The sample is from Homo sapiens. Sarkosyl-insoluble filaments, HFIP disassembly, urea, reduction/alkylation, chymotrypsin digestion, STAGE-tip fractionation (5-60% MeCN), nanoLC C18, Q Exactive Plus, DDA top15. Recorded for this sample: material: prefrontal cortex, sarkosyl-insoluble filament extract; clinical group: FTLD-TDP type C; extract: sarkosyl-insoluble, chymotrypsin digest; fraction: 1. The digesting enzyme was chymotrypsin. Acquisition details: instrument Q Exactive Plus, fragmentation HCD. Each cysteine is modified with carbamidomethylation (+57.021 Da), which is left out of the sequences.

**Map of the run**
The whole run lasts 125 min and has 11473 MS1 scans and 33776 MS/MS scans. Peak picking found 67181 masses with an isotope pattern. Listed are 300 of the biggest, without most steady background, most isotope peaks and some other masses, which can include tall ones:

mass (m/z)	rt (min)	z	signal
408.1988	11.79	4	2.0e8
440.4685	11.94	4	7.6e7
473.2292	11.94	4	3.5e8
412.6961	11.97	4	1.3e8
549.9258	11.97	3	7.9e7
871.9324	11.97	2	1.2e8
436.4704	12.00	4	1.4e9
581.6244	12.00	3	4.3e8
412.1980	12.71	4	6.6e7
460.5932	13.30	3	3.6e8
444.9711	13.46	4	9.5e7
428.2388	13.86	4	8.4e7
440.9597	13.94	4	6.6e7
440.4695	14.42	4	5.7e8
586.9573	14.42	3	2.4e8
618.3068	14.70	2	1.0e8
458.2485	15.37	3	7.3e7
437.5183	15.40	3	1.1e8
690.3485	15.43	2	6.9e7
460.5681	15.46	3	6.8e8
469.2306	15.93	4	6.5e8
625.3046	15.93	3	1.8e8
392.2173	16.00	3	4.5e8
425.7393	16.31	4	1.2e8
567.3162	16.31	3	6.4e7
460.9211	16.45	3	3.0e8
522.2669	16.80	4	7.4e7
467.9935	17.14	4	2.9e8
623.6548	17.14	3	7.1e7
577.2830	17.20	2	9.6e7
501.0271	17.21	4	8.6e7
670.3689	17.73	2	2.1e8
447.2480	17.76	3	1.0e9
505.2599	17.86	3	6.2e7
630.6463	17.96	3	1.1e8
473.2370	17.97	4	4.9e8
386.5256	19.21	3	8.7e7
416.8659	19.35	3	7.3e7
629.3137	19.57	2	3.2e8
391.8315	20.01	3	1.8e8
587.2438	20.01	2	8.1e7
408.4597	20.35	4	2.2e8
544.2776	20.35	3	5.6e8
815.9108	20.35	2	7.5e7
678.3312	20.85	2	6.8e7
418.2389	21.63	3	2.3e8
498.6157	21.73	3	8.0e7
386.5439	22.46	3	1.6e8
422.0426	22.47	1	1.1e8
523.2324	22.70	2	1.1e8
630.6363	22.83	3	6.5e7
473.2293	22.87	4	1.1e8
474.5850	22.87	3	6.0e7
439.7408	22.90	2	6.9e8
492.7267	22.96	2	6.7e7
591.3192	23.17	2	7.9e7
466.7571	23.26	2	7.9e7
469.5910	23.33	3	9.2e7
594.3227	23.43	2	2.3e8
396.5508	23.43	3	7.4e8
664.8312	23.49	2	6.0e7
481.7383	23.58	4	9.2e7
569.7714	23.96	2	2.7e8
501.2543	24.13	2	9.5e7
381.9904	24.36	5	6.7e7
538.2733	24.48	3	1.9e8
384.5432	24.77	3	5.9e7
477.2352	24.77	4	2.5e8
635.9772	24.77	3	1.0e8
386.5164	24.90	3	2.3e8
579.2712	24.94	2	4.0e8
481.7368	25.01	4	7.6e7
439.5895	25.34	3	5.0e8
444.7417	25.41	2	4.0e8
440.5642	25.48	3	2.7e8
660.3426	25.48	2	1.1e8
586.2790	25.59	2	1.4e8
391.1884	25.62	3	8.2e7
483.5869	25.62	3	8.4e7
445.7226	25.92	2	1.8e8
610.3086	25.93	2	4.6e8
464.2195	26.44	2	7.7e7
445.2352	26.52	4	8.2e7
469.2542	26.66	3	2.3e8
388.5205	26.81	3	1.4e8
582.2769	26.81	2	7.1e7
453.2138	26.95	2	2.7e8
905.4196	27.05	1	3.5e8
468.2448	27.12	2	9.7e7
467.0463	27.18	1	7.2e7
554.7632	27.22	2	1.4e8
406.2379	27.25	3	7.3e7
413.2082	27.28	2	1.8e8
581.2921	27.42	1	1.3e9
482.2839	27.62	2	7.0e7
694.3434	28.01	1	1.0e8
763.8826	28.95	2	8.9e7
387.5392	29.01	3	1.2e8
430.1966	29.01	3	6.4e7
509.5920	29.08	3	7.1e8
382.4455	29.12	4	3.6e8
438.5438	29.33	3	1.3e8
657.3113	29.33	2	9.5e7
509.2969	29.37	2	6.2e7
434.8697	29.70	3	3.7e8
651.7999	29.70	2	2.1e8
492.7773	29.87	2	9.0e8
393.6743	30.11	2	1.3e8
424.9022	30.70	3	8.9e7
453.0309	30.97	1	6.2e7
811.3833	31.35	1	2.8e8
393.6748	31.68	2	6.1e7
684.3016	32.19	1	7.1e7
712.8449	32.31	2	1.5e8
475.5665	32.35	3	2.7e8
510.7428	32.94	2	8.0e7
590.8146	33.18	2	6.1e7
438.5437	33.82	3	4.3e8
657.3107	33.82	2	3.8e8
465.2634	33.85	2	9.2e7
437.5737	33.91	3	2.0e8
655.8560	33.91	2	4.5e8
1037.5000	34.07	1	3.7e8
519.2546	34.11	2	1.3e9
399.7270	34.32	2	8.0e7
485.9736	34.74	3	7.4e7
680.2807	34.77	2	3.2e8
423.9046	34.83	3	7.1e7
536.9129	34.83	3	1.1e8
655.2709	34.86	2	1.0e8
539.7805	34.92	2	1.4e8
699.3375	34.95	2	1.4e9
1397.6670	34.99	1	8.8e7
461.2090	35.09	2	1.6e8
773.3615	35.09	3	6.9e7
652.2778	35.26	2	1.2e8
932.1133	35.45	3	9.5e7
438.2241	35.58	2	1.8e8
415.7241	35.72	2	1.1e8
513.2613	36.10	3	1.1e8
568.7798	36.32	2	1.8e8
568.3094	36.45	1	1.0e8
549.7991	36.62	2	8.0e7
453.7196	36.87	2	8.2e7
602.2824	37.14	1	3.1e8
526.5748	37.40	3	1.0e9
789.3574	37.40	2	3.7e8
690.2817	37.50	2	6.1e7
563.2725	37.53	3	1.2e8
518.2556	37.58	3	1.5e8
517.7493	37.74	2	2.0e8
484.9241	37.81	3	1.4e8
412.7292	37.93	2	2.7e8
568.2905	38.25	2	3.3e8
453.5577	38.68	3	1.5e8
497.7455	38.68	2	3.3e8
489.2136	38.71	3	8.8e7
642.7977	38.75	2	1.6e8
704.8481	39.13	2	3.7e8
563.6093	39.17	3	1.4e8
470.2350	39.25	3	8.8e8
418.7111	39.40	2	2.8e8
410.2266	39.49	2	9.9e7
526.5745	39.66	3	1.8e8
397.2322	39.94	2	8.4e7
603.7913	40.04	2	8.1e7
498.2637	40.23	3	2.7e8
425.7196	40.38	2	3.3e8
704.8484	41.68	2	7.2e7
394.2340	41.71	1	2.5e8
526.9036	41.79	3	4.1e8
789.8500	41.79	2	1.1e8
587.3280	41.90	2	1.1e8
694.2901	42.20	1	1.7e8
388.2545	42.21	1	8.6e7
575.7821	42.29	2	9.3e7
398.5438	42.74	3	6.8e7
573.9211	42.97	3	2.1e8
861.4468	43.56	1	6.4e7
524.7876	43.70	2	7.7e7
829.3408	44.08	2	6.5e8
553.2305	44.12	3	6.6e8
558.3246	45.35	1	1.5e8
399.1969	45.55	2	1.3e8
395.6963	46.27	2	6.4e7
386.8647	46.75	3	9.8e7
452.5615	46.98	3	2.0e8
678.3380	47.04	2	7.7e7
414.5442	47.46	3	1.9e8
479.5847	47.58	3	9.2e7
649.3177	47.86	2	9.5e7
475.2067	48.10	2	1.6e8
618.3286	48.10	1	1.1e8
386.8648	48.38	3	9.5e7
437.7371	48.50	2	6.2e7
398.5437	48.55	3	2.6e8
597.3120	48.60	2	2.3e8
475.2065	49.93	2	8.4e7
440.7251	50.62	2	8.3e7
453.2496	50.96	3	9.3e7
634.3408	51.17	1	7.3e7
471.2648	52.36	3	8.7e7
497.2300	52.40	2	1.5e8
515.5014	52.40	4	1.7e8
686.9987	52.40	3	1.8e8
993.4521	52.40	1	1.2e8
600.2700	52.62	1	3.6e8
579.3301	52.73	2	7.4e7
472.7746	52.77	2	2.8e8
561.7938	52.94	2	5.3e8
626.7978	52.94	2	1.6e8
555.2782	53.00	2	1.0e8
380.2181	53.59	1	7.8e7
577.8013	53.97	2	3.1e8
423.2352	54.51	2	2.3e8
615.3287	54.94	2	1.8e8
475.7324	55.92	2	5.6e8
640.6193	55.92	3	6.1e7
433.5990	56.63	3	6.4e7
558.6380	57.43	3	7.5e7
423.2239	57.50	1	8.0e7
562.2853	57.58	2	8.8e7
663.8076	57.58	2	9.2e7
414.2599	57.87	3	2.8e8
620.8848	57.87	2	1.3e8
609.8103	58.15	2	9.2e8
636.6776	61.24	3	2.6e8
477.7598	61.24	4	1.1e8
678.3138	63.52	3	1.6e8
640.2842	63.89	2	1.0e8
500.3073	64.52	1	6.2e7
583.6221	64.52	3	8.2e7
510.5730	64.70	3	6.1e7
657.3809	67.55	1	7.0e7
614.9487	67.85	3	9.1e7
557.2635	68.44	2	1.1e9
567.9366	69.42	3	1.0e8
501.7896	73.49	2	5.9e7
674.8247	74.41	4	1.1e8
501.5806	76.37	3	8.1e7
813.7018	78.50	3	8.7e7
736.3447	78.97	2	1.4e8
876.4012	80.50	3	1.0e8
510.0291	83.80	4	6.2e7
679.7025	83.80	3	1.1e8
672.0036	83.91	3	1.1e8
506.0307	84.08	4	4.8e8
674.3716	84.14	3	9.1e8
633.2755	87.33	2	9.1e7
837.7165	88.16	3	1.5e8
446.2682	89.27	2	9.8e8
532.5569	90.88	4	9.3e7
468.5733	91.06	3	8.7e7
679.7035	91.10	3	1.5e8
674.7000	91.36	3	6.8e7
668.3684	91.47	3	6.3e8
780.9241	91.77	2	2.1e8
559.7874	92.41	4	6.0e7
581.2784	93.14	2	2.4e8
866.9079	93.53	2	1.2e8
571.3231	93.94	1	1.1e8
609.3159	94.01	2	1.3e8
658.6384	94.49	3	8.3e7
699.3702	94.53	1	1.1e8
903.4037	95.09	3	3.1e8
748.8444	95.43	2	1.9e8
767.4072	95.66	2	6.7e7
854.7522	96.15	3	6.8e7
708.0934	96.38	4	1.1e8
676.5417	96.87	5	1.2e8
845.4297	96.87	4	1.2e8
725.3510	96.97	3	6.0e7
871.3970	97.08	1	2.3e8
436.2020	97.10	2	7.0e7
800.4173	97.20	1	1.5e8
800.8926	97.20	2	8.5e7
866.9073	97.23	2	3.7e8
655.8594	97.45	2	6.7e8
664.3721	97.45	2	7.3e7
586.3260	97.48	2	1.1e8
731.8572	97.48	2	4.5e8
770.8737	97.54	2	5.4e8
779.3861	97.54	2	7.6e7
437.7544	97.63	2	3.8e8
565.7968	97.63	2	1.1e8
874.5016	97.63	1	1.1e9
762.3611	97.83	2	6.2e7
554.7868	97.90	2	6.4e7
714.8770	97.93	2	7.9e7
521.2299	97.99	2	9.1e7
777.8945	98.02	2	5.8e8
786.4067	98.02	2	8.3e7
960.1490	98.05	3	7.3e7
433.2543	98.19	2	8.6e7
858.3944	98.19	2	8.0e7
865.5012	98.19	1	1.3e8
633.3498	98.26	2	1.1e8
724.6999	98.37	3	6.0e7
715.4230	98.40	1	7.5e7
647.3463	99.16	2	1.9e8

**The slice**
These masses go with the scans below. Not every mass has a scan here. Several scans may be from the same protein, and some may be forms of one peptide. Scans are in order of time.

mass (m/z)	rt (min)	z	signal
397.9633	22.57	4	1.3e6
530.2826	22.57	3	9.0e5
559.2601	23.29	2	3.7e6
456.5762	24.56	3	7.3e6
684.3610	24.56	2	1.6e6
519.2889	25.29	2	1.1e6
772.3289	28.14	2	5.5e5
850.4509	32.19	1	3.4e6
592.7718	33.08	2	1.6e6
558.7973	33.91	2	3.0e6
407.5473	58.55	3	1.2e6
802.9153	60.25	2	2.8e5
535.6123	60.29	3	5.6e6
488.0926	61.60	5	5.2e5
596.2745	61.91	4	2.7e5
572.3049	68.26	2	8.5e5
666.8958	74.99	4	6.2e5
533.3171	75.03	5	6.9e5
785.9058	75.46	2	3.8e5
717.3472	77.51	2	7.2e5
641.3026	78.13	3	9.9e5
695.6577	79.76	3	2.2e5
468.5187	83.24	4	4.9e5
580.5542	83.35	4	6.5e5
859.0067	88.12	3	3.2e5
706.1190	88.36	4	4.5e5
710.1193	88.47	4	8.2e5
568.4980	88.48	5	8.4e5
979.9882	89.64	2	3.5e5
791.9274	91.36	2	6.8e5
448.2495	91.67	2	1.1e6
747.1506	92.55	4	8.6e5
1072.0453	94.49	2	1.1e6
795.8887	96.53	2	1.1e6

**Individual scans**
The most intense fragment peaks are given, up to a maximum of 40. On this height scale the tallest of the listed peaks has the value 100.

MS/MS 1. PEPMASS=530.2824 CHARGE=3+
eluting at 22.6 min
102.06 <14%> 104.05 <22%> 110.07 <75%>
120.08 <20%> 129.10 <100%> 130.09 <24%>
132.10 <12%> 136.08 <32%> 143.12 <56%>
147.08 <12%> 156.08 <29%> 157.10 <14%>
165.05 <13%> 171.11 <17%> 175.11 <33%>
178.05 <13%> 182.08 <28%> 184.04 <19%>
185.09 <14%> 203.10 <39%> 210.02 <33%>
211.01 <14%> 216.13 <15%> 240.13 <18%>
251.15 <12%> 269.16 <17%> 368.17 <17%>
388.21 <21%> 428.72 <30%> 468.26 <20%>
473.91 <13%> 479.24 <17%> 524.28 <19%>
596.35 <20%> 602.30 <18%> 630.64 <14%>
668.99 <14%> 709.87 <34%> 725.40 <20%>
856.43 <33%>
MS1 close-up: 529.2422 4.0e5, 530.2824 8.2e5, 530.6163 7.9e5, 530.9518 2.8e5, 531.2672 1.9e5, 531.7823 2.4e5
Call: GLSKEAIDHEKKAY
Match confidence: 0.90
From: Ribosomal protein S6 kinase alpha-1 (RPS6KA1, Q15418)
Fragment ions: 182.08 y1, 388.21 y6^2+, 602.30 y10^2+, 709.87 y12^2+, 171.11 b2, 240.13 b3-H2O, 143.12 a2, 524.28 prec-H2O^3+, 102.06 Imm-E, 110.07 Imm-H, 136.08 Imm-Y

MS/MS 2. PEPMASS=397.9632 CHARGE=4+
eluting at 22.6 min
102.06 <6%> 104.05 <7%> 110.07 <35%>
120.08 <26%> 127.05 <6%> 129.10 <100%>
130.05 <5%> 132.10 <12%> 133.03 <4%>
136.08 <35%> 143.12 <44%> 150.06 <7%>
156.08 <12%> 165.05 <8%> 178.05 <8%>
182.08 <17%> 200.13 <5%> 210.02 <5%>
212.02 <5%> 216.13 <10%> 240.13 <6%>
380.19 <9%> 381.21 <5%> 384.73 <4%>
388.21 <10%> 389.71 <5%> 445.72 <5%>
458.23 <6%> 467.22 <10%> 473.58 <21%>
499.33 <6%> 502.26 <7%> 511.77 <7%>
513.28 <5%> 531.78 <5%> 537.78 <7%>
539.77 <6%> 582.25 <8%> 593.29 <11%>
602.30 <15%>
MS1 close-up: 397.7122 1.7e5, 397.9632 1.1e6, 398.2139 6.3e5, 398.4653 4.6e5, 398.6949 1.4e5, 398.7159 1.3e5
Same neutral mass as scan 1, at another charge and at about the same time. Recurring here: scan 1's y1, y6^2+ and y10^2+.
Call: GLSKEAIDHEKKAY
Match confidence: 0.99
From: Ribosomal protein S6 kinase alpha-1 (RPS6KA1, Q15418)
Fragment ions: 182.08 y1, 381.21 y3, 388.21 y6^2+, 445.72 y7^2+, 502.26 y8^2+, 537.78 y9^2+, 602.30 y10^2+, 473.58 y12^3+, 593.29 y10-H2O^2+, 240.13 b3-H2O, 143.12 a2, 216.13 internal SK, 102.06 Imm-E, 110.07 Imm-H, 136.08 Imm-Y

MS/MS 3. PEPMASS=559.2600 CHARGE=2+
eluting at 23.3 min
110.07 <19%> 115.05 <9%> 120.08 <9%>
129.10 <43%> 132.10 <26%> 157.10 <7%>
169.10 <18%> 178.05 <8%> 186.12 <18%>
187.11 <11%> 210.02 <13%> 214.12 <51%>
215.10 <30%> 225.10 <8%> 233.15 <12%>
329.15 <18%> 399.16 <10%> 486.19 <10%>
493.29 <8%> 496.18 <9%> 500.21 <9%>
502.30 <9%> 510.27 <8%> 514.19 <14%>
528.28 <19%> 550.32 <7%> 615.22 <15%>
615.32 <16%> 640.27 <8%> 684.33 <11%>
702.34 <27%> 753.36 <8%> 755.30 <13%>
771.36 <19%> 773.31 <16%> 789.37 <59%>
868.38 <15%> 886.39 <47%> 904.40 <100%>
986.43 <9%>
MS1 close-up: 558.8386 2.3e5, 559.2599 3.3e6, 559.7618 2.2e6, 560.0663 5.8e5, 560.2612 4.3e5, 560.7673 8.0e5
Call: GGVN[Deamidated]SSSHTGTL
Match confidence: 0.99
From: Tyrosine-protein kinase Fyn (FYN, P06241)
Fragment ions: 132.10 y1, 233.15 y2, 528.28 y5, 702.34 y7, 789.37 y8, 904.40 y9, 115.05 b2, 214.12 b3, 329.15 b4, 510.27 y5-H2O, 684.33 y7-H2O, 771.36 y8-H2O, 886.39 y9-H2O, 186.12 a3, 129.10 internal GV-CO, 157.10 internal GV, 187.11 internal VN[Deamidated]-CO, 215.10 internal VN[Deamidated], 225.10 internal SH, 399.16 internal SSSH, 110.07 Imm-H

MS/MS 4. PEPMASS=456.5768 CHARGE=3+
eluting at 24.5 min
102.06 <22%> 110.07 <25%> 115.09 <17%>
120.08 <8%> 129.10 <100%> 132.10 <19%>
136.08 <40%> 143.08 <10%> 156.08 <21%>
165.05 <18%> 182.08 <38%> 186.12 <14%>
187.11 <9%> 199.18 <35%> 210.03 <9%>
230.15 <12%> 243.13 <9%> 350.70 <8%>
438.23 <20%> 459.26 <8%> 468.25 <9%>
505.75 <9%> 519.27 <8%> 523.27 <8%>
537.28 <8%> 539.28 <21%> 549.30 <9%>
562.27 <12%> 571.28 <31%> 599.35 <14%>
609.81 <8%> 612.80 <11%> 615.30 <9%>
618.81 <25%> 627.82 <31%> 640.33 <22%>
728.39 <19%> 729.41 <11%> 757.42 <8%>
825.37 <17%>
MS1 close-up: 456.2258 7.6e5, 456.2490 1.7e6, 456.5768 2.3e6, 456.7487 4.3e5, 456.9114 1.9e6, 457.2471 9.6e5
Call: LIRESETTKGAY
Match confidence: 0.99
From: Tyrosine-protein kinase Fyn (FYN, P06241) (or a close relative)
Fragment ions: 182.08 y1, 438.23 y4, 539.28 y5, 640.33 y6, 571.28 y10^2+, 627.82 y11^2+, 599.35 b5, 728.39 b6, 562.27 y10-H2O^2+, 618.81 y11-H2O^2+, 549.30 b10-H2O^2+, 199.18 a2, 186.12 internal KG, 230.15 internal TK, 102.06 Imm-E, 136.08 Imm-Y

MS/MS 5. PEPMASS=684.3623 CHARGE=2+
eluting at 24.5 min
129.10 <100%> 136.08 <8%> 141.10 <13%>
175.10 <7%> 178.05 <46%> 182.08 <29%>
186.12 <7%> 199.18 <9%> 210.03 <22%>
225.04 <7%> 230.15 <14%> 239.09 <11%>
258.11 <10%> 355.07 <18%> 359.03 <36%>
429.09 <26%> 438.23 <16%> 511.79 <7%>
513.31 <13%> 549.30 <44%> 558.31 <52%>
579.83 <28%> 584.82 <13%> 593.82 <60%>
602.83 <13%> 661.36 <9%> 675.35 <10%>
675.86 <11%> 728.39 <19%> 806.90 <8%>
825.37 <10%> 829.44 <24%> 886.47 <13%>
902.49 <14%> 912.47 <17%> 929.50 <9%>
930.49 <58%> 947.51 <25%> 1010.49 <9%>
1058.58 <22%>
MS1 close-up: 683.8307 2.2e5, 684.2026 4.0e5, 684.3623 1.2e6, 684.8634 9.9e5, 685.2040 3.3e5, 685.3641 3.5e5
The same neutral mass as scan 4, in a different charge state and at about the same time. Shared peaks include that scan's b6, y1 and y4.
Call: LIRESETTKGAY
Match confidence: 0.99
From: Tyrosine-protein kinase Fyn (FYN, P06241) (or a close relative)
Fragment ions: 182.08 y1, 438.23 y4, 728.39 b6, 829.44 b7, 930.49 b8, 1058.58 b9, 558.31 b10^2+, 593.82 b11^2+, 912.47 b8-H2O, 549.30 b10-H2O^2+, 584.82 b11-H2O^2+, 199.18 a2, 902.49 a8, 675.35 prec-H2O^2+, 186.12 internal KG, 230.15 internal TK, 136.08 Imm-Y, 675.86 prec-H2O^2+ isotope

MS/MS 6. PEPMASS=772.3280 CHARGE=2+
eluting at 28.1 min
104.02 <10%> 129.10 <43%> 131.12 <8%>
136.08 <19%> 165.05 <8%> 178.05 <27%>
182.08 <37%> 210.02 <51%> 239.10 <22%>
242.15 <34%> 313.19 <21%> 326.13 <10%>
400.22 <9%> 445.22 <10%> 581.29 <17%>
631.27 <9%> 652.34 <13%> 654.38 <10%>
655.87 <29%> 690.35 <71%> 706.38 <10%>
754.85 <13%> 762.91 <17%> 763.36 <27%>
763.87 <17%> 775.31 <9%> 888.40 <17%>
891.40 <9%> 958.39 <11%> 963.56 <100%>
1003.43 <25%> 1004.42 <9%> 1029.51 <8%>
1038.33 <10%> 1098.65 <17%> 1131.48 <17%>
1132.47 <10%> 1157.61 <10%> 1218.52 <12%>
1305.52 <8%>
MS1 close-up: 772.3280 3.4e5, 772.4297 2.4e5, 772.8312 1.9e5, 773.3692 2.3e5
Call: TEERDGSLN[Deamidated]QSSGY
Match confidence: 0.98
From: Tyrosine-protein kinase Fyn (FYN, P06241)
Fragment ions: 182.08 y1, 239.10 y2, 326.13 y3, 631.27 b5, 775.31 b7, 888.40 b8, 1003.43 b9, 1131.48 b10, 1218.52 b11, 136.08 Imm-Y

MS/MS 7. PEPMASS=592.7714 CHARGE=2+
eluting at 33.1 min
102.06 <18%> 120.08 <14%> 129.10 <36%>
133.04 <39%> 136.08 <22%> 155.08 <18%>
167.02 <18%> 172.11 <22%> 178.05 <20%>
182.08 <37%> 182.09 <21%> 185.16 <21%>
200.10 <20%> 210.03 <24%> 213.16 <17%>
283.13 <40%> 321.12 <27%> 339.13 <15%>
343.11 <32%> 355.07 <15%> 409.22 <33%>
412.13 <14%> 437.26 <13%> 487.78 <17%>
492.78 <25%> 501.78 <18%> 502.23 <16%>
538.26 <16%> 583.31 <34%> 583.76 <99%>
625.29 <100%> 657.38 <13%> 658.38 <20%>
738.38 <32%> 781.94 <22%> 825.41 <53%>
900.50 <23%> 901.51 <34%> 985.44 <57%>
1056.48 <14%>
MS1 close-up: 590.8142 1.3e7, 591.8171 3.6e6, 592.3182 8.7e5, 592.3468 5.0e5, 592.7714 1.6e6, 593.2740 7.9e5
Call: QACSISEARY
Match confidence: 0.99
From: Glutamate--cysteine ligase catalytic subunit (GCLC, P48506)
Fragment ions: 182.08 y1, 409.22 y3, 538.26 y4, 625.29 y5, 738.38 y6, 825.41 y7, 985.44 y8, 1056.48 y9, 200.10 b2, 182.09 b2-H2O, 343.11 b3-NH3, 172.11 a2, 583.76 prec-H2O^2+, 102.06 Imm-E, 133.04 Imm-C(cam), 136.08 Imm-Y

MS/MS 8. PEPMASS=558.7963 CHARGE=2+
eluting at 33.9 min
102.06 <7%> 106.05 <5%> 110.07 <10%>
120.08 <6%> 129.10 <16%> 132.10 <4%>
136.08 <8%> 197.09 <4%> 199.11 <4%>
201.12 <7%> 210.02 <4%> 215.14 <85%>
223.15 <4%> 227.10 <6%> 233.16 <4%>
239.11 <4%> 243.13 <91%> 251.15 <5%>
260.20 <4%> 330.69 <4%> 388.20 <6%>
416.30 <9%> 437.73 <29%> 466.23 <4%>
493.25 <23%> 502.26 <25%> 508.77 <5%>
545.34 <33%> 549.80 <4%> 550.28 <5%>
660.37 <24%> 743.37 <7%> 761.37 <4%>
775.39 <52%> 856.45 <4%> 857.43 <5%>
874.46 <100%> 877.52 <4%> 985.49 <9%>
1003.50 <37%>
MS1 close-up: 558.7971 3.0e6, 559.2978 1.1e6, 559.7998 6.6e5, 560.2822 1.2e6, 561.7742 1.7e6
Call: IEVDDERKL
Match confidence: 0.99
From: Small ribosomal subunit protein eS6 (RPS6, P62753)
Fragment ions: 132.10 y1, 260.20 y2, 416.30 y3, 545.34 y4, 660.37 y5, 330.69 y5^2+, 775.39 y6, 388.20 y6^2+, 874.46 y7, 437.73 y7^2+, 1003.50 y8, 502.26 y8^2+, 243.13 b2, 985.49 b8, 493.25 b8^2+, 856.45 y7-H2O, 857.43 y7-NH3, 215.14 a2, 549.80 prec-H2O^2+, 550.28 prec-NH3^2+, 102.06 Imm-E

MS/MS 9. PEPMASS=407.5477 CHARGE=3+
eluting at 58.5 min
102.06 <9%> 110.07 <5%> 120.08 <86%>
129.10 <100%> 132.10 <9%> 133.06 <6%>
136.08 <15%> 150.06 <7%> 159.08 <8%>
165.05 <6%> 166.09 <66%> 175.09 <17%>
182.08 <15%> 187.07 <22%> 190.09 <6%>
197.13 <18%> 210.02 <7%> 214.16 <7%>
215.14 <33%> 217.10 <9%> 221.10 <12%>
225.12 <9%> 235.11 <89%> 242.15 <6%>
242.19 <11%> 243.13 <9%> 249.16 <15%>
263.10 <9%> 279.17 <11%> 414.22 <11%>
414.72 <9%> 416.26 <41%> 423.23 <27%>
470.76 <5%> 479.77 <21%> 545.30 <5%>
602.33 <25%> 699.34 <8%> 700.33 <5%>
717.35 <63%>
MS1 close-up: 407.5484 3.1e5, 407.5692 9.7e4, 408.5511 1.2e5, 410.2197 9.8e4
Call: DFLKDGEGRAL
Match confidence: 0.99
From: Tyrosine-protein kinase Fyn (FYN, P06241)
Fragment ions: 132.10 y1, 416.26 y4, 545.30 y5, 602.33 y6, 717.35 y7, 423.23 y8^2+, 479.77 y9^2+, 263.10 b2, 699.34 y7-H2O, 700.33 y7-NH3, 414.22 y8-H2O^2+, 414.72 y8-NH3^2+, 470.76 y9-H2O^2+, 235.11 a2, 159.08 internal GE-CO, 187.07 internal GE, 242.19 internal LK, 102.06 Imm-E, 120.08 Imm-F

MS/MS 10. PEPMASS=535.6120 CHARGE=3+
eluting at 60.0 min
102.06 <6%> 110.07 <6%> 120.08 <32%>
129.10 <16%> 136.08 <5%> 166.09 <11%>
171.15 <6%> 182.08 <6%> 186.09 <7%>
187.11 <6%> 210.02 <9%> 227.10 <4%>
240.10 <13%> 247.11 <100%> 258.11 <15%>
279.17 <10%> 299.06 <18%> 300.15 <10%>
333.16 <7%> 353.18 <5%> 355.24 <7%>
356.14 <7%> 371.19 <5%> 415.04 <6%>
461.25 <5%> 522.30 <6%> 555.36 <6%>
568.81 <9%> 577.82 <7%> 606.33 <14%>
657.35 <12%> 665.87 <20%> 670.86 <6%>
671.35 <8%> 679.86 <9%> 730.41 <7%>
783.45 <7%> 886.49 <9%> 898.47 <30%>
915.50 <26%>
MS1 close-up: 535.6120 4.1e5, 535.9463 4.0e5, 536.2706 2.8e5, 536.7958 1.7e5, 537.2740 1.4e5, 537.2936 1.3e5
Call: VVRISGGNDKQGFPM
Match confidence: 0.99
From: Small ribosomal subunit protein eS6 (RPS6, P62753)
Fragment ions: 247.11 y2, 355.24 b3, 555.36 b5, 783.45 b8, 898.47 b9, 577.82 b11^2+, 606.33 b12^2+, 679.86 b13^2+, 568.81 b11-H2O^2+, 670.86 b13-H2O^2+, 671.35 b13-NH3^2+, 171.15 a2, 186.09 internal QG, 333.16 internal QGF, 461.25 internal KQGF, 120.08 Imm-F

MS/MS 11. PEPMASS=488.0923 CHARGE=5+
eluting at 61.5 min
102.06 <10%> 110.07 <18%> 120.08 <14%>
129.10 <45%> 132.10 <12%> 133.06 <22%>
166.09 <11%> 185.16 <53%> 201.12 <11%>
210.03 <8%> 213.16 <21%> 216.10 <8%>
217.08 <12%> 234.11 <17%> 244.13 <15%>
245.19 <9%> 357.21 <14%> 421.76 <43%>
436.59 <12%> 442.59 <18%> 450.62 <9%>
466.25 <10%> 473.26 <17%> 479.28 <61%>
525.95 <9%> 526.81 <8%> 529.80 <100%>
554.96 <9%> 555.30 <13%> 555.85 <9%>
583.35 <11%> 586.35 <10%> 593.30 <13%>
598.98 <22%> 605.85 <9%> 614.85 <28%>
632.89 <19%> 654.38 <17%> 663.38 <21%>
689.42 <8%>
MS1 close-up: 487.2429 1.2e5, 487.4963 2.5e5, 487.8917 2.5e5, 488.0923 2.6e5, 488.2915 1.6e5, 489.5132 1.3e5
Call: VIVKKGEKDIPGLTDTTVPRRL at M+1
Match confidence: 0.90
From: Small ribosomal subunit protein eS6 (RPS6, P62753)
Fragment ions: 132.10 y1, 421.76 y7^2+, 479.28 y8^2+, 529.80 y9^2+, 586.35 y10^2+, 614.85 y11^2+, 663.38 y12^2+, 442.59 y12^3+, 213.16 b2, 555.85 b10^2+, 632.89 b12^2+, 689.42 b13^2+, 605.85 y11-H2O^2+, 654.38 y12-H2O^2+, 185.16 a2, 201.12 internal TV, 217.08 internal TD, 244.13 internal KD, 357.21 internal KDI, 102.06 Imm-E

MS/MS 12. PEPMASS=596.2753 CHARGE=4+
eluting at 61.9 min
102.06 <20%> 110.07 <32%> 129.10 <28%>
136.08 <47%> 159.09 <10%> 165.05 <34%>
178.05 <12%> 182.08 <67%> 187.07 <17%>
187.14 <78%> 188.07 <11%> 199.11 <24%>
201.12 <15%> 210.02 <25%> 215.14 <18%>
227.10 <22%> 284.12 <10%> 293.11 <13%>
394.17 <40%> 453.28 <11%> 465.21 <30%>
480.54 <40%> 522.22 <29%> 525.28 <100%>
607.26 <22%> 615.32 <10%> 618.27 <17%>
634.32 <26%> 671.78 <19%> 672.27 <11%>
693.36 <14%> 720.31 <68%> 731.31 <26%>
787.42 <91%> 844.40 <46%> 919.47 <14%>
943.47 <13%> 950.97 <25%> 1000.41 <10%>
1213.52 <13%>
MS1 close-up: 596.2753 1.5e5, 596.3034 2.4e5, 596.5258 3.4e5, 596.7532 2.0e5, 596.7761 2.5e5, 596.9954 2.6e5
Call: KCQQEGLVPEGGVEEERDHW
Match confidence: 0.90
From: F-box only protein 2 (FBXO2, Q9UK22)
Fragment ions: 1000.41 y7, 1213.52 y10, 607.26 y10^2+, 671.78 y11^2+, 720.31 y12^2+, 480.54 y12^3+, 731.31 b6, 844.40 b7, 943.47 b8, 284.12 internal PEG, 102.06 Imm-E, 110.07 Imm-H, 159.09 Imm-W

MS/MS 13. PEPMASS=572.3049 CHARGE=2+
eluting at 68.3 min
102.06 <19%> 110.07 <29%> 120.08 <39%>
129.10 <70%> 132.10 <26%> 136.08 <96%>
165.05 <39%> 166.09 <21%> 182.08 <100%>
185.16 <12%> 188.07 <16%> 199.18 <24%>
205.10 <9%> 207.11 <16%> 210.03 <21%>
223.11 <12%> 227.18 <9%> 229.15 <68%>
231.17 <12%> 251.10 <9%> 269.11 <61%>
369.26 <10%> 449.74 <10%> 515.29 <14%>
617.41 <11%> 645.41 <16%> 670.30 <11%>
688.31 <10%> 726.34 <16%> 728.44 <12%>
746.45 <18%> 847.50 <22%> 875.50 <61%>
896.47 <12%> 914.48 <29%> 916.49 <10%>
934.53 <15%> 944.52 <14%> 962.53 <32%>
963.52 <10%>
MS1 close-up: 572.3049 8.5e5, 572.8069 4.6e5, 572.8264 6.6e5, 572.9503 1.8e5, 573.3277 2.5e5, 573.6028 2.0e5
Call: VLRYLTESY
Match confidence: 0.99
From: Unconventional myosin-VI (MYO6, Q9UM54)
Fragment ions: 182.08 y1, 269.11 y2, 369.26 b3, 645.41 b5, 746.45 b6, 875.50 b7, 962.53 b8, 251.10 y2-H2O, 728.44 b6-H2O, 944.52 b8-H2O, 185.16 a2, 617.41 a5, 847.50 a7, 934.53 a8, 102.06 Imm-E, 136.08 Imm-Y

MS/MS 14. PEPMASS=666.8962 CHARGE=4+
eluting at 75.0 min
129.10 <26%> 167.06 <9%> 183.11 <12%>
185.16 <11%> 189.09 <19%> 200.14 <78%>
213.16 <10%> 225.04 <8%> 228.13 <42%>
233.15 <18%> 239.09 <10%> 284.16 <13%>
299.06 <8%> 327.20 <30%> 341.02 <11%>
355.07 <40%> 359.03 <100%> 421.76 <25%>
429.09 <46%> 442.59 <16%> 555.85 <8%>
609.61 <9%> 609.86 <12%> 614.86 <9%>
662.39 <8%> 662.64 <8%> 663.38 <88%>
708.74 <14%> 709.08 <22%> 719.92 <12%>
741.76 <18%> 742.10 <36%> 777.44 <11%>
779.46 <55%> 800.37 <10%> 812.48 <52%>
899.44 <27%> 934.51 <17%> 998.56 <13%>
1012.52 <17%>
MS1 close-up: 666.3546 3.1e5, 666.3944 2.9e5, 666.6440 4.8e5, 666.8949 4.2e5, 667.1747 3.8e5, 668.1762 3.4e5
Call: NLVIVKKGEKDIPGLTDTTVPRRL at M+2
Match confidence: 0.90
From: Small ribosomal subunit protein eS6 (RPS6, P62753)
Fragment ions: 421.76 y7^2+, 614.86 y11^2+, 663.38 y12^2+, 442.59 y12^3+, 719.92 y13^2+, 777.44 y14^2+, 934.51 y17^2+, 998.56 y18^2+, 708.74 y19^3+, 741.76 y20^3+, 779.46 y21^3+, 812.48 y22^3+, 609.61 y22^4+, 228.13 b2, 327.20 b3, 200.14 a2, 185.16 internal LV-CO, 213.16 internal LV, 609.86 y22^4+ isotope, 709.08 y19^3+ isotope, 742.10 y20^3+ isotope

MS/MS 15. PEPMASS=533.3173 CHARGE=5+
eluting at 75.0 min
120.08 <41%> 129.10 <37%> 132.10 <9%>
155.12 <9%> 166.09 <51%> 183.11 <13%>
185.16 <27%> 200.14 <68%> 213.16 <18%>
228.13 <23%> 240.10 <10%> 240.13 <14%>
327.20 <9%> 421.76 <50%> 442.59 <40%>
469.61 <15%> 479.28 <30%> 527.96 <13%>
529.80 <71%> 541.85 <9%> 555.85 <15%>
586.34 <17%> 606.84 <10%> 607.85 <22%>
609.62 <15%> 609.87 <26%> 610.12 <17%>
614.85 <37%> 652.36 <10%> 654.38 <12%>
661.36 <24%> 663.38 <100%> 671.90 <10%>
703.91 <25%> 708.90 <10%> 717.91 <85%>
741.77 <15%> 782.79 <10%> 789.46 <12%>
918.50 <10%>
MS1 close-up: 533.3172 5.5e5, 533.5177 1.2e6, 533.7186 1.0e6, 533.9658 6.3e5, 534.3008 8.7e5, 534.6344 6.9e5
Call: NLVIVKKGEKDIPGLTDTTVPRRL
Match confidence: 0.90
From: Small ribosomal subunit protein eS6 (RPS6, P62753)
Fragment ions: 132.10 y1, 421.76 y7^2+, 479.28 y8^2+, 529.80 y9^2+, 586.34 y10^2+, 614.85 y11^2+, 663.38 y12^2+, 442.59 y12^3+, 741.77 y20^3+, 228.13 b2, 327.20 b3, 654.38 y12-H2O^2+, 200.14 a2, 185.16 internal LV-CO, 213.16 internal LV

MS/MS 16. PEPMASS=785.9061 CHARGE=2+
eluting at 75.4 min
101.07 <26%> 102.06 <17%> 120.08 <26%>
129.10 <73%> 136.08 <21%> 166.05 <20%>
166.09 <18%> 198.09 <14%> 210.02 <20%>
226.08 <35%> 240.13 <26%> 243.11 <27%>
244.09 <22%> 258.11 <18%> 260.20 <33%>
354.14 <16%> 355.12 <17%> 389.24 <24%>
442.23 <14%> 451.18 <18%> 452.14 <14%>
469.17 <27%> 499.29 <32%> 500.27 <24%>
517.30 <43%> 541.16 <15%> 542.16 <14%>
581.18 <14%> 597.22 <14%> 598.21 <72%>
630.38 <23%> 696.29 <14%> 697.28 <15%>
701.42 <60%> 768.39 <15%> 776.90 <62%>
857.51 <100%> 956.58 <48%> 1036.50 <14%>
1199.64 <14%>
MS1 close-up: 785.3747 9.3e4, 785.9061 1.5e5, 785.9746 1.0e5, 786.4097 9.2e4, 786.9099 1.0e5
Call: QNENEVGVAIQEKL
Match confidence: 0.99
From: Aldo-keto reductase family 1 member B1 (AKR1B1, P15121)
Fragment ions: 260.20 y2, 389.24 y3, 517.30 y4, 630.38 y5, 701.42 y6, 857.51 y8, 956.58 y9, 243.11 b2, 499.29 y4-H2O, 500.27 y4-NH3, 226.08 b2-NH3, 354.14 b3-H2O, 355.12 b3-NH3, 469.17 b4-NH3, 597.22 b5-H2O, 598.21 b5-NH3, 696.29 b6-H2O, 697.28 b6-NH3, 1036.50 b10-H2O, 101.07 a1, 776.90 prec-H2O^2+, 244.09 internal NE, 258.11 internal QE, 442.23 internal AIQE, 102.06 Imm-E

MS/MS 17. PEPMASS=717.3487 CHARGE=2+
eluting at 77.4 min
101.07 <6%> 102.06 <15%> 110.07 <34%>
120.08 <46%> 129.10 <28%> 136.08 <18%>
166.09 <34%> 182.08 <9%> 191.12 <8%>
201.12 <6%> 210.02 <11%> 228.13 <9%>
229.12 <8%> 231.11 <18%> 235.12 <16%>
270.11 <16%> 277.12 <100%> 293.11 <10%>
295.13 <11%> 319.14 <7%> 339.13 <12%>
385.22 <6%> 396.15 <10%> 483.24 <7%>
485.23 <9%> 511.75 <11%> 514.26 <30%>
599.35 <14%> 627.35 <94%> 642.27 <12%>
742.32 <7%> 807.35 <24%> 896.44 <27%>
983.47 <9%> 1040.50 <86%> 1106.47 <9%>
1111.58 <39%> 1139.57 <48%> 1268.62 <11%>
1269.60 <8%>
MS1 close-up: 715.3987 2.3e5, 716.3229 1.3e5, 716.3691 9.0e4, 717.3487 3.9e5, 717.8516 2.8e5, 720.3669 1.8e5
Call: RVEELPGDSGVEF
Match confidence: 0.99
From: F-box only protein 2 (FBXO2, Q9UK22)
Fragment ions: 166.09 y1, 295.13 y2, 807.35 y8, 385.22 b3, 514.26 b4, 627.35 b5, 896.44 b8, 983.47 b9, 1040.50 b10, 1139.57 b11, 1268.62 b12, 277.12 y2-H2O, 483.24 b9-H2O^2+, 511.75 b10-H2O^2+, 599.35 a5, 1111.58 a11, 201.12 internal VE-CO, 229.12 internal VE, 270.11 internal PGD, 102.06 Imm-E, 120.08 Imm-F

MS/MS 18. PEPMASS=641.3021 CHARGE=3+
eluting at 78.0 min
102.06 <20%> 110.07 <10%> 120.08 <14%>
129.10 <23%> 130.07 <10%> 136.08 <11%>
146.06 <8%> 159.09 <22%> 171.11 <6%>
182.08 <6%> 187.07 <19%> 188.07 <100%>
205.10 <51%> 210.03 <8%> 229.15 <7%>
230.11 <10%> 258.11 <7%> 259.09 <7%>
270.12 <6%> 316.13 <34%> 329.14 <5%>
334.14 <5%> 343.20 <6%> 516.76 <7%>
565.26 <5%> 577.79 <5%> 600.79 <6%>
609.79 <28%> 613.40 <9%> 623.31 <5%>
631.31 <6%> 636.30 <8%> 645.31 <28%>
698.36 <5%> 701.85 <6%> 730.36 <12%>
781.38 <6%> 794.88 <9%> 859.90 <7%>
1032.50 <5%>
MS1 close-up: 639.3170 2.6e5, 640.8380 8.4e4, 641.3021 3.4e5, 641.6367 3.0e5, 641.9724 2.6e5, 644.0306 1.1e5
Call: EKRM[Oxidation]ATEVAADALGEEW
Match confidence: 0.90
From: Small ribosomal subunit protein eS6 (RPS6, P62753)
Fragment ions: 205.10 y1, 334.14 y2, 1032.50 b9, 516.76 b9^2+, 609.79 b11^2+, 645.31 b12^2+, 701.85 b13^2+, 730.36 b14^2+, 794.88 b15^2+, 316.13 y2-H2O, 600.79 b11-H2O^2+, 636.30 b12-H2O^2+, 102.06 a1, 171.11 internal VA, 187.07 internal AD, 258.11 internal AAD, 259.09 internal EE, 329.14 internal AADA, 159.09 Imm-W

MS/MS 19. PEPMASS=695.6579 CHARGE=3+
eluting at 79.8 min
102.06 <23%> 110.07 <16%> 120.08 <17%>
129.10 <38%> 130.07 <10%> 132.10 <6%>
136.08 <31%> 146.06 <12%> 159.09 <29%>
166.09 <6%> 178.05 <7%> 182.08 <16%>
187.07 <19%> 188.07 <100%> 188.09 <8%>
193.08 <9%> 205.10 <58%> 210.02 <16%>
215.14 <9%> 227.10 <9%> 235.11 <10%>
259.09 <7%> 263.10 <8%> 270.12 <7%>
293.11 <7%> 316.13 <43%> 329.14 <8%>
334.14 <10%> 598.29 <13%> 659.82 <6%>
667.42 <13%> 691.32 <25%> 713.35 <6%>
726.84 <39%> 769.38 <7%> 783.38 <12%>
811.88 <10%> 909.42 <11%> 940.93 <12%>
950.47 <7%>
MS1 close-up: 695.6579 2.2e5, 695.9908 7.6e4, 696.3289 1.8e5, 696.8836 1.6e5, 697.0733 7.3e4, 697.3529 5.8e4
Relative to scan 18, the neutral mass is about 163.07 Da heavier. Shared peaks include scan 18's y1 and y2. Moved by the same mass, divided by the ion's charge: scan 18's b9^2+ to 598.29 (b10^2+ here), b11^2+ to 691.32 (b12^2+ here), b12^2+ to 726.84 (b13^2+ here), b13^2+ to 783.38 (b14^2+ here), b14^2+ to 811.88 (b15^2+ here).
Call: YEKRM[Oxidation]ATEVAADALGEEW
Match confidence: 0.90
From: Small ribosomal subunit protein eS6 (RPS6, P62753)
Fragment ions: 205.10 y1, 334.14 y2, 293.11 b2, 598.29 b10^2+, 691.32 b12^2+, 726.84 b13^2+, 783.38 b14^2+, 811.88 b15^2+, 940.93 b17^2+, 316.13 y2-H2O, 187.07 internal AD, 259.09 internal EE, 329.14 internal AADA, 102.06 Imm-E, 136.08 Imm-Y, 159.09 Imm-W

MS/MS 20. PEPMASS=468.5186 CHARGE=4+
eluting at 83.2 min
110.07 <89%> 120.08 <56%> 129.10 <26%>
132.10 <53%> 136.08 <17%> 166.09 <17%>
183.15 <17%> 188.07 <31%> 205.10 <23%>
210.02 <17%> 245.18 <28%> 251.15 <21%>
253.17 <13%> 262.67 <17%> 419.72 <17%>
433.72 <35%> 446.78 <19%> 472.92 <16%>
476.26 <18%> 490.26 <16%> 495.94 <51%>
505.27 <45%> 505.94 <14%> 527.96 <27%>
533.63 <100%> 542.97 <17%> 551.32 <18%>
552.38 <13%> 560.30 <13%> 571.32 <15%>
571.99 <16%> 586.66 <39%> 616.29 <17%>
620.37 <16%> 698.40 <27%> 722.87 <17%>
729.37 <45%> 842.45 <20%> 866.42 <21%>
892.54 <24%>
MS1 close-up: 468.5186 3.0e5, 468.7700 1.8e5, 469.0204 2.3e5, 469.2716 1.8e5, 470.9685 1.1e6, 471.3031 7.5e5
Call: IARQMELHPDKPPILL
Match confidence: 0.99
From: Unconventional myosin-VI (MYO6, Q9UM54)
Fragment ions: 132.10 y1, 245.18 y2, 552.38 y5, 892.54 y8, 446.78 y8^2+, 586.66 y15^3+, 729.37 b6, 842.45 b7, 490.26 b8^2+, 472.92 b12^3+, 505.27 b13^3+, 542.97 b14^3+, 110.07 Imm-H

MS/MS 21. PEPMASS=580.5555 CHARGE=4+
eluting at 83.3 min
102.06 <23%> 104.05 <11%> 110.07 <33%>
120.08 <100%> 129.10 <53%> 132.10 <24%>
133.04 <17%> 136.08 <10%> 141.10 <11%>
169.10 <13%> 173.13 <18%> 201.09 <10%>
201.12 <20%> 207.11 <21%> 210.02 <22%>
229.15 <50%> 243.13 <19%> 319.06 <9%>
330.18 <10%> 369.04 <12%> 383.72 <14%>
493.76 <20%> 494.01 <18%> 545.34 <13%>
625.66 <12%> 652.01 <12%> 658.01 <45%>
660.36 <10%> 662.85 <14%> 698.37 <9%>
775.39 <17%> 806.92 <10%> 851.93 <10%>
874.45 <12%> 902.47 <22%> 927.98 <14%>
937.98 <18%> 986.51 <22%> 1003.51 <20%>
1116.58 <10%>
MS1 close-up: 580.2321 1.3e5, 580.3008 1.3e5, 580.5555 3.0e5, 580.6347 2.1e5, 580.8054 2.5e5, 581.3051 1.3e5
Against scan 8, this peptide measures about 1202.61 Da heavier. Shared peaks include that scan's y1, y4, y5, y6, y7 and y8.
Call: ISFPATGCQKLIEVDDERKL
Match confidence: 0.99
From: Small ribosomal subunit protein eS6 (RPS6, P62753)
Fragment ions: 132.10 y1, 545.34 y4, 660.36 y5, 775.39 y6, 874.45 y7, 1003.51 y8, 1116.58 y9, 851.93 y14^2+, 902.47 y15^2+, 937.98 y16^2+, 625.66 y16^3+, 986.51 y17^2+, 658.01 y17^3+, 493.76 y17^4+, 201.12 b2, 330.18 b3-H2O, 173.13 a2, 141.10 internal PA-CO, 169.10 internal PA, 243.13 internal IE, 102.06 Imm-E, 120.08 Imm-F, 133.04 Imm-C(cam), 494.01 y17^4+ isotope

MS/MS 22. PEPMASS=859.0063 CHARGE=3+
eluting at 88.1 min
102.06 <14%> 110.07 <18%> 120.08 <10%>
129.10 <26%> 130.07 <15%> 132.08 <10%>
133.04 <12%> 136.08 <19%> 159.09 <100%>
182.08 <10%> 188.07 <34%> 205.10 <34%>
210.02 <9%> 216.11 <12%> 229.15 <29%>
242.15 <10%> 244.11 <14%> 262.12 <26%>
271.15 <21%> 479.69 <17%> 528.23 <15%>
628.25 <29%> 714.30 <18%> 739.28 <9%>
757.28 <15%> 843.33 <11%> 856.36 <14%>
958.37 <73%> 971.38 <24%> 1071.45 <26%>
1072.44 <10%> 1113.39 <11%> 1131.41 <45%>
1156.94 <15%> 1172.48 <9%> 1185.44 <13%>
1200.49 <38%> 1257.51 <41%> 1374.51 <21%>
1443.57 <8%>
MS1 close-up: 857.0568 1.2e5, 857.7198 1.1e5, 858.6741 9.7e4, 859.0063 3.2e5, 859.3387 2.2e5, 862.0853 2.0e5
Call: RNPCGEEDLEGWCDVEHGGDGW at M+1
Match confidence: 0.99
From: F-box only protein 2 (FBXO2, Q9UK22)
Fragment ions: 205.10 y1, 262.12 y2, 628.25 y6, 757.28 y7, 856.36 y8, 971.38 y9, 1131.41 y10, 1374.51 y12, 271.15 b2, 528.23 b4, 714.30 b6, 843.33 b7, 958.37 b8, 479.69 b8^2+, 1071.45 b9, 1200.49 b10, 1257.51 b11, 1156.94 b20^2+, 1185.44 b21^2+, 244.11 y2-H2O, 739.28 y7-H2O, 1113.39 y10-H2O, 102.06 Imm-E, 110.07 Imm-H, 133.04 Imm-C(cam), 159.09 Imm-W

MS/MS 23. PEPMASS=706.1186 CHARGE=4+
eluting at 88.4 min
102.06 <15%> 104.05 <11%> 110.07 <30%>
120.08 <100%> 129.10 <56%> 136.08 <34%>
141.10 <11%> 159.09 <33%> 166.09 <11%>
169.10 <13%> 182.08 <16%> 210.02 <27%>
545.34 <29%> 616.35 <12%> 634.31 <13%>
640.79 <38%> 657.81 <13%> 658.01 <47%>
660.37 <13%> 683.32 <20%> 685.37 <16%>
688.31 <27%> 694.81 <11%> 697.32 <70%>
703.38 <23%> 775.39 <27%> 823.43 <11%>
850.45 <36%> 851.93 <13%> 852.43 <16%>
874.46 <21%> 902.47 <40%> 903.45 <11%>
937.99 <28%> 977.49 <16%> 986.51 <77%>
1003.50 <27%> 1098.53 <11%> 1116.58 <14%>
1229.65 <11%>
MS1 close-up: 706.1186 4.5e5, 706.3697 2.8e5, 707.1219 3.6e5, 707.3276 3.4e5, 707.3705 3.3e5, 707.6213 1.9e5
Compared with scan 21, the neutral mass is about 502.25 Da heavier. Recurring here: scan 21's y7, y8, y9, y14^2+, y15^2+, y16^2+, y17^2+ and y17^3+. Moved by the same mass: that scan's b2 to 703.38 (b6 here).
Call: M[Oxidation]KLNISFPATGCQKLIEVDDERKL
Match confidence: 0.99
From: Small ribosomal subunit protein eS6 (RPS6, P62753)
Fragment ions: 545.34 y4, 660.37 y5, 775.39 y6, 874.46 y7, 1003.50 y8, 1116.58 y9, 823.43 y13^2+, 851.93 y14^2+, 902.47 y15^2+, 937.99 y16^2+, 986.51 y17^2+, 658.01 y17^3+, 616.35 b5, 703.38 b6, 850.45 b7, 977.49 y17-H2O^2+, 685.37 b6-H2O, 141.10 internal PA-CO, 169.10 internal PA, 102.06 Imm-E, 104.05 Imm-M, 120.08 Imm-F, 852.43 y14^2+ isotope

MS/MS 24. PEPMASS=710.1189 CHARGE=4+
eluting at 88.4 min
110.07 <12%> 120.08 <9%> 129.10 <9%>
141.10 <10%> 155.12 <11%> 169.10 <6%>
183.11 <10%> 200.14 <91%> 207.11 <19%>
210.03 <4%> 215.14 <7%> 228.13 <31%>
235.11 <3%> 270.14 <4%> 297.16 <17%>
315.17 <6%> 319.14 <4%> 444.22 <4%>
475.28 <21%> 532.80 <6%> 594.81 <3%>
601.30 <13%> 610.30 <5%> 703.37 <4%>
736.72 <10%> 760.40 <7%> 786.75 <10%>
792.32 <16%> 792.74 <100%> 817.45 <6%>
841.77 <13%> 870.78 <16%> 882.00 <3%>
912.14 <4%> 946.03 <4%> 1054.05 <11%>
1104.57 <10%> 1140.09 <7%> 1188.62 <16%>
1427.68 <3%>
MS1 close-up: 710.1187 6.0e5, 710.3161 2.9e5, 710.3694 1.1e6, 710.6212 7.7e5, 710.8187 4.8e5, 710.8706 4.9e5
Call: NISFPATGCQKLIEVDDERKLRTF
Match confidence: 0.90
From: Small ribosomal subunit protein eS6 (RPS6, P62753)
Fragment ions: 475.28 y7^2+, 532.80 y8^2+, 817.45 y13^2+, 1054.05 y17^2+, 1104.57 y18^2+, 736.72 y18^3+, 1140.09 y19^2+, 760.40 y19^3+, 1188.62 y20^2+, 792.74 y20^3+, 841.77 y21^3+, 870.78 y22^3+, 228.13 b2, 315.17 b3, 297.16 b3-H2O, 444.22 b4-H2O, 200.14 a2, 141.10 internal PA-CO, 169.10 internal PA, 207.11 internal SF-CO, 235.11 internal SF, 270.14 internal PAT, 120.08 Imm-F

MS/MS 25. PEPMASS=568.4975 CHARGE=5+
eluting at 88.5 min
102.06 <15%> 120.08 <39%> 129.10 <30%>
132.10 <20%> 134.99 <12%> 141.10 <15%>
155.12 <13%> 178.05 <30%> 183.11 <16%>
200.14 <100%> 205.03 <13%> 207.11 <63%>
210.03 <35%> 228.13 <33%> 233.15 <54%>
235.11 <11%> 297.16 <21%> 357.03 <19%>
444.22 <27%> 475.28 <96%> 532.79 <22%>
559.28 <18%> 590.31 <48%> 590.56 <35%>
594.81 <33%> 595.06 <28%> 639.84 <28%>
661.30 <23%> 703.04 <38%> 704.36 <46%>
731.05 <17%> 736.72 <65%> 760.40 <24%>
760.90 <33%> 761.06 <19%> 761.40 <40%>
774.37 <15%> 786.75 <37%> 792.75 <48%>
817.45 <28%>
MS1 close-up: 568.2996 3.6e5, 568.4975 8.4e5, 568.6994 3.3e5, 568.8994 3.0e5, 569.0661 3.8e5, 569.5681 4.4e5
Call: NISFPATGCQKLIEVDDERKLRTF at M+1
Match confidence: 0.98
From: Small ribosomal subunit protein eS6 (RPS6, P62753)
Fragment ions: 475.28 y7^2+, 532.79 y8^2+, 590.31 y9^2+, 639.84 y10^2+, 704.36 y11^2+, 760.90 y12^2+, 817.45 y13^2+, 703.04 y17^3+, 736.72 y18^3+, 760.40 y19^3+, 792.75 y20^3+, 228.13 b2, 559.28 b5, 297.16 b3-H2O, 444.22 b4-H2O, 200.14 a2, 207.11 internal SF-CO, 235.11 internal SF, 102.06 Imm-E, 120.08 Imm-F, 761.40 y12^2+ isotope

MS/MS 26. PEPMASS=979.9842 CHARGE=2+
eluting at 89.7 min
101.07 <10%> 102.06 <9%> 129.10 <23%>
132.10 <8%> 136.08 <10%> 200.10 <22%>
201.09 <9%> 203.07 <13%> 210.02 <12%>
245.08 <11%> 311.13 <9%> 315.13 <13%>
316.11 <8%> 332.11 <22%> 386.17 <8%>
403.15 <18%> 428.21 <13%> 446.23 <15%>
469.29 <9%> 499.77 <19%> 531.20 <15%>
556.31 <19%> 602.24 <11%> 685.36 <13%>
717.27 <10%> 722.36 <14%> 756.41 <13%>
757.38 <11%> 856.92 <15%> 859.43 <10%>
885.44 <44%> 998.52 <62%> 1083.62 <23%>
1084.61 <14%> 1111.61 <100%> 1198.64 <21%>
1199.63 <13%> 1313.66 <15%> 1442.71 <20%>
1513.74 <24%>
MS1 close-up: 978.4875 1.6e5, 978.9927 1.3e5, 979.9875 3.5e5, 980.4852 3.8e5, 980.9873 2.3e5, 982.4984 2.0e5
Call: RIAQSEAELISDEAQADL
Match confidence: 0.99
From: Unconventional myosin-VI (MYO6, Q9UM54)
Fragment ions: 132.10 y1, 446.23 y4, 469.29 b4, 556.31 b5, 685.36 b6, 756.41 b7, 885.44 b8, 998.52 b9, 499.77 b9^2+, 1111.61 b10, 1198.64 b11, 1313.66 b12, 1442.71 b13, 1513.74 b14, 757.38 b14^2+, 856.92 b16^2+, 428.21 y4-H2O, 1083.62 a10, 200.10 internal AQ, 201.09 internal EA, 203.07 internal SD, 245.08 internal DE, 315.13 internal QAD, 316.11 internal DEA, 332.11 internal SDE, 386.17 internal AQAD, 403.15 internal SDEA, 101.07 Imm-Q, 102.06 Imm-E

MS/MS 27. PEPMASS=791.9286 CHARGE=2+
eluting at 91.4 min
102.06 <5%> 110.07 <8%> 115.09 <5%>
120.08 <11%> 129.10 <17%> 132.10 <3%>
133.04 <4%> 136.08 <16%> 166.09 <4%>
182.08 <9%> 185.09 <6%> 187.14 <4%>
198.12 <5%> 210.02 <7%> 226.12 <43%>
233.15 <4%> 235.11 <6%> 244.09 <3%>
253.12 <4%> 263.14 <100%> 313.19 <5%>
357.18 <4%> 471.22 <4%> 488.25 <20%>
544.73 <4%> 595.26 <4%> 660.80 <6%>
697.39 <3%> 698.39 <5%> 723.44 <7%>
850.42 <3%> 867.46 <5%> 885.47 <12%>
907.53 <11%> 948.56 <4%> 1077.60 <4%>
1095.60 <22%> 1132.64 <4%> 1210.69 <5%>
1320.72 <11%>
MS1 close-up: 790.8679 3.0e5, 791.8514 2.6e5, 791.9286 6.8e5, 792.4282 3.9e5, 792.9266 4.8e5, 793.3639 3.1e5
Call: TSPSPSKSIPIPQPF
Match confidence: 0.90
From: Serine/threonine-protein kinase B-raf (BRAF, P15056)
Fragment ions: 166.09 y1, 263.14 y2, 488.25 y4, 698.39 y6, 1210.69 y11, 885.47 b9, 1095.60 b11, 1320.72 b13, 471.22 y4-NH3, 867.46 b9-H2O, 1077.60 b11-H2O, 185.09 internal SP, 198.12 internal PQ-CO, 226.12 internal PQ, 313.19 internal PSK, 120.08 Imm-F

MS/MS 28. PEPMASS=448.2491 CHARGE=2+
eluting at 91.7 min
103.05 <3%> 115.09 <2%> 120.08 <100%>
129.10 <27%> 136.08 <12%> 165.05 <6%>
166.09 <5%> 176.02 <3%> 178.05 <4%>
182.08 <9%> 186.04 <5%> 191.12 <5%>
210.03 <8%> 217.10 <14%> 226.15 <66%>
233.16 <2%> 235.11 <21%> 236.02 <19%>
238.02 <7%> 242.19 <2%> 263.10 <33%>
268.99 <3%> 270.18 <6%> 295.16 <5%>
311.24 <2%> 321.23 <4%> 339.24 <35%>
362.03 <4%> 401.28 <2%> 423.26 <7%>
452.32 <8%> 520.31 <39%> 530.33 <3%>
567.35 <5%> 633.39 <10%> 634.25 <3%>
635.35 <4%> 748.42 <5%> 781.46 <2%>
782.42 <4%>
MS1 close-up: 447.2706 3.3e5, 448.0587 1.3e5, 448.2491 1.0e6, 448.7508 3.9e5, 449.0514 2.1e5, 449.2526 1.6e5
Call: FDIPKIY
Match confidence: 0.99
From: Unconventional myosin-VI (MYO6, Q9UM54)
Fragment ions: 182.08 y1, 295.16 y2, 423.26 y3, 520.31 y4, 633.39 y5, 748.42 y6, 263.10 b2, 235.11 a2, 226.15 internal PK, 242.19 internal KI, 339.24 internal IPK, 452.32 internal IPKI, 120.08 Imm-F, 136.08 Imm-Y

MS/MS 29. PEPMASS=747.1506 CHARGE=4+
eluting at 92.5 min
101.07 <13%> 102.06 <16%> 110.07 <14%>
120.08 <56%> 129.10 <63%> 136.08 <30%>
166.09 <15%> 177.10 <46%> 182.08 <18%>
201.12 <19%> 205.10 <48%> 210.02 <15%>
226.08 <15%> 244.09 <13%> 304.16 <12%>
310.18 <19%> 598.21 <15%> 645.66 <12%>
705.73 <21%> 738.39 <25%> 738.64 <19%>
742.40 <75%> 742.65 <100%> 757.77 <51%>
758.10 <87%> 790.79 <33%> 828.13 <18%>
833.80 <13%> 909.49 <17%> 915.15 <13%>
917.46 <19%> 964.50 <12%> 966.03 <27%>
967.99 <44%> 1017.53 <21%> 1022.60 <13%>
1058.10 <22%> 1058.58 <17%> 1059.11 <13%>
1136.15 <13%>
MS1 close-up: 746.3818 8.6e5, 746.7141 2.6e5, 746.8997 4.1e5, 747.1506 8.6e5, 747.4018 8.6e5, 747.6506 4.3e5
Call: QNENEVGVAIQEKLREQVVKREELF at M+1
Match confidence: 0.80
Not ruled out: other [0.20]
From: Aldo-keto reductase family 1 member B1 (AKR1B1, P15121), if the peptide is right
Fragment ions: 166.09 y1, 966.03 y15^2+, 1058.10 y17^2+, 705.73 y17^3+, 1136.15 y19^2+, 757.77 y19^3+, 790.79 y20^3+, 833.80 y21^3+, 226.08 b2-NH3, 598.21 b5-NH3, 101.07 a1, 742.40 prec-H2O^4+, 742.65 prec-NH3^4+, 244.09 internal NE, 102.06 Imm-E, 120.08 Imm-F, 758.10 y19^3+ isotope

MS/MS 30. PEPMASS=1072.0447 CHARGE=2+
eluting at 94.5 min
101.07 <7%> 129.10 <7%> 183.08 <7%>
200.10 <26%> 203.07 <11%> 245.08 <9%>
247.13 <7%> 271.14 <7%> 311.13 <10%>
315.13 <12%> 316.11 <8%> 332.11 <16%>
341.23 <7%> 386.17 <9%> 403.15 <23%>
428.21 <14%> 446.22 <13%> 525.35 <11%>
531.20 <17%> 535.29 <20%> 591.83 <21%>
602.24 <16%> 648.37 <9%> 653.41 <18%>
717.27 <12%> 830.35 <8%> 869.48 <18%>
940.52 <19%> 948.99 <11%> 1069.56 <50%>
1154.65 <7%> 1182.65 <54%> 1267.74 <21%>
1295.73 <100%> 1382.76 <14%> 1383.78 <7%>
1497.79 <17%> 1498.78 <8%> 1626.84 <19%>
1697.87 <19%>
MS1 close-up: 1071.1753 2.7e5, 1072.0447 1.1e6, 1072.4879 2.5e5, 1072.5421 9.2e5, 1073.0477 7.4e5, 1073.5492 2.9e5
Against scan 26, the neutral mass is about 184.12 Da heavier. Recurring here: that scan's y4. Shifted by that mass: that scan's b4 to 653.41 (b6 here), b6 to 869.48 (b8 here), b7 to 940.52 (b9 here), b8 to 1069.56 (b10 here), b9 to 1182.65 (b11 here).
Call: ALRIAQSEAELISDEAQADL
Match confidence: 0.99
From: Unconventional myosin-VI (MYO6, Q9UM54)
Fragment ions: 247.13 y2, 446.22 y4, 341.23 b3, 525.35 b5, 653.41 b6, 869.48 b8, 940.52 b9, 1069.56 b10, 535.29 b10^2+, 1182.65 b11, 591.83 b11^2+, 1295.73 b12, 648.37 b12^2+, 1382.76 b13, 1497.79 b14, 1626.84 b15, 1697.87 b16, 948.99 b18^2+, 428.21 y4-H2O, 830.35 y8-H2O, 1154.65 a11, 1267.74 a12, 200.10 internal AQ, 203.07 internal SD, 245.08 internal DE, 271.14 internal AQA, 315.13 internal QAD, 316.11 internal DEA, 332.11 internal SDE, 386.17 internal AQAD, 403.15 internal SDEA, 101.07 Imm-Q

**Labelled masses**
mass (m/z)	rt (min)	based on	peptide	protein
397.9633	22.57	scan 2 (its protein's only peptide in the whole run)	GLSKEAIDHEKKAY	RPS6KA1 (rests on one peptide)
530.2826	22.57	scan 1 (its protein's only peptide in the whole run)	GLSKEAIDHEKKAY	RPS6KA1 (rests on one peptide)
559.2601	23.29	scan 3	GGVN[Deamidated]SSSHTGTL	FYN
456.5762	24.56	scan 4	LIRESETTKGAY	FYN (or a close relative)
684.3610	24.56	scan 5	LIRESETTKGAY	FYN (or a close relative)
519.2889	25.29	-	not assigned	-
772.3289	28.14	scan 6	TEERDGSLN[Deamidated]QSSGY	FYN
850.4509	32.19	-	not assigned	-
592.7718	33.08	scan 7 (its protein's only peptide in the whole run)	QACSISEARY	GCLC (rests on one peptide)
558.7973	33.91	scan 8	IEVDDERKL	RPS6
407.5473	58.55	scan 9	DFLKDGEGRAL	FYN
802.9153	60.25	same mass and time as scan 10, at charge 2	VVRISGGNDKQGFPM	RPS6
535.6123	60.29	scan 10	VVRISGGNDKQGFPM	RPS6
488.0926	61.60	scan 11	VIVKKGEKDIPGLTDTTVPRRL at M+1	RPS6
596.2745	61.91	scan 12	KCQQEGLVPEGGVEEERDHW	FBXO2
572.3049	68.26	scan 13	VLRYLTESY	MYO6
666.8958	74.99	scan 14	NLVIVKKGEKDIPGLTDTTVPRRL at M+2	RPS6
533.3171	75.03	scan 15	NLVIVKKGEKDIPGLTDTTVPRRL	RPS6
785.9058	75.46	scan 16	QNENEVGVAIQEKL	AKR1B1
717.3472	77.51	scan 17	RVEELPGDSGVEF	FBXO2
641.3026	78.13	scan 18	EKRM[Oxidation]ATEVAADALGEEW	RPS6
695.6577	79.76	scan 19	YEKRM[Oxidation]ATEVAADALGEEW	RPS6
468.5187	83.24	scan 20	IARQMELHPDKPPILL	MYO6
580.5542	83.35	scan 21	ISFPATGCQKLIEVDDERKL	RPS6
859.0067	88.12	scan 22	RNPCGEEDLEGWCDVEHGGDGW at M+1	FBXO2
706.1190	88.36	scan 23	M[Oxidation]KLNISFPATGCQKLIEVDDERKL	RPS6
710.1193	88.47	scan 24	NISFPATGCQKLIEVDDERKLRTF	RPS6
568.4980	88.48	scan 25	NISFPATGCQKLIEVDDERKLRTF at M+1	RPS6
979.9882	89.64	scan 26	RIAQSEAELISDEAQADL	MYO6
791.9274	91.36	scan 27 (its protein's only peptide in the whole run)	TSPSPSKSIPIPQPF	BRAF (rests on one peptide)
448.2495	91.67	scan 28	FDIPKIY	MYO6
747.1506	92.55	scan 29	QNENEVGVAIQEKLREQVVKREELF at M+1 (uncertain)	AKR1B1, if the peptide is right
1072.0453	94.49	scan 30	ALRIAQSEAELISDEAQADL	MYO6
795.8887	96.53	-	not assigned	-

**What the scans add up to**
- Scans 3, 4, 5, 6 and 9: 4 peptides of Tyrosine-protein kinase Fyn (FYN, P06241). These scans cover residues 15-28, 65-76, 174-185 and 352-362 of its 537 residues. 1 of the peptides could also come from a close relative.
- Scans 8, 10, 11, 14, 15, 18, 19, 21, 23, 24 and 25: 9 peptides of Small ribosomal subunit protein eS6 (RPS6, P62753). These scans cover residues 1-45, 49-63 and 110-133 of its 249 residues.
- Scans 12, 17 and 22: 3 peptides of F-box only protein 2 (FBXO2, Q9UK22). These scans cover residues 91-110 and 125-159 of its 296 residues.
- Scans 13, 20, 26, 28 and 30: 5 peptides of Unconventional myosin-VI (MYO6, Q9UM54). These scans cover residues 101-107, 164-172, 1013-1032 and 1211-1226 of its 1294 residues.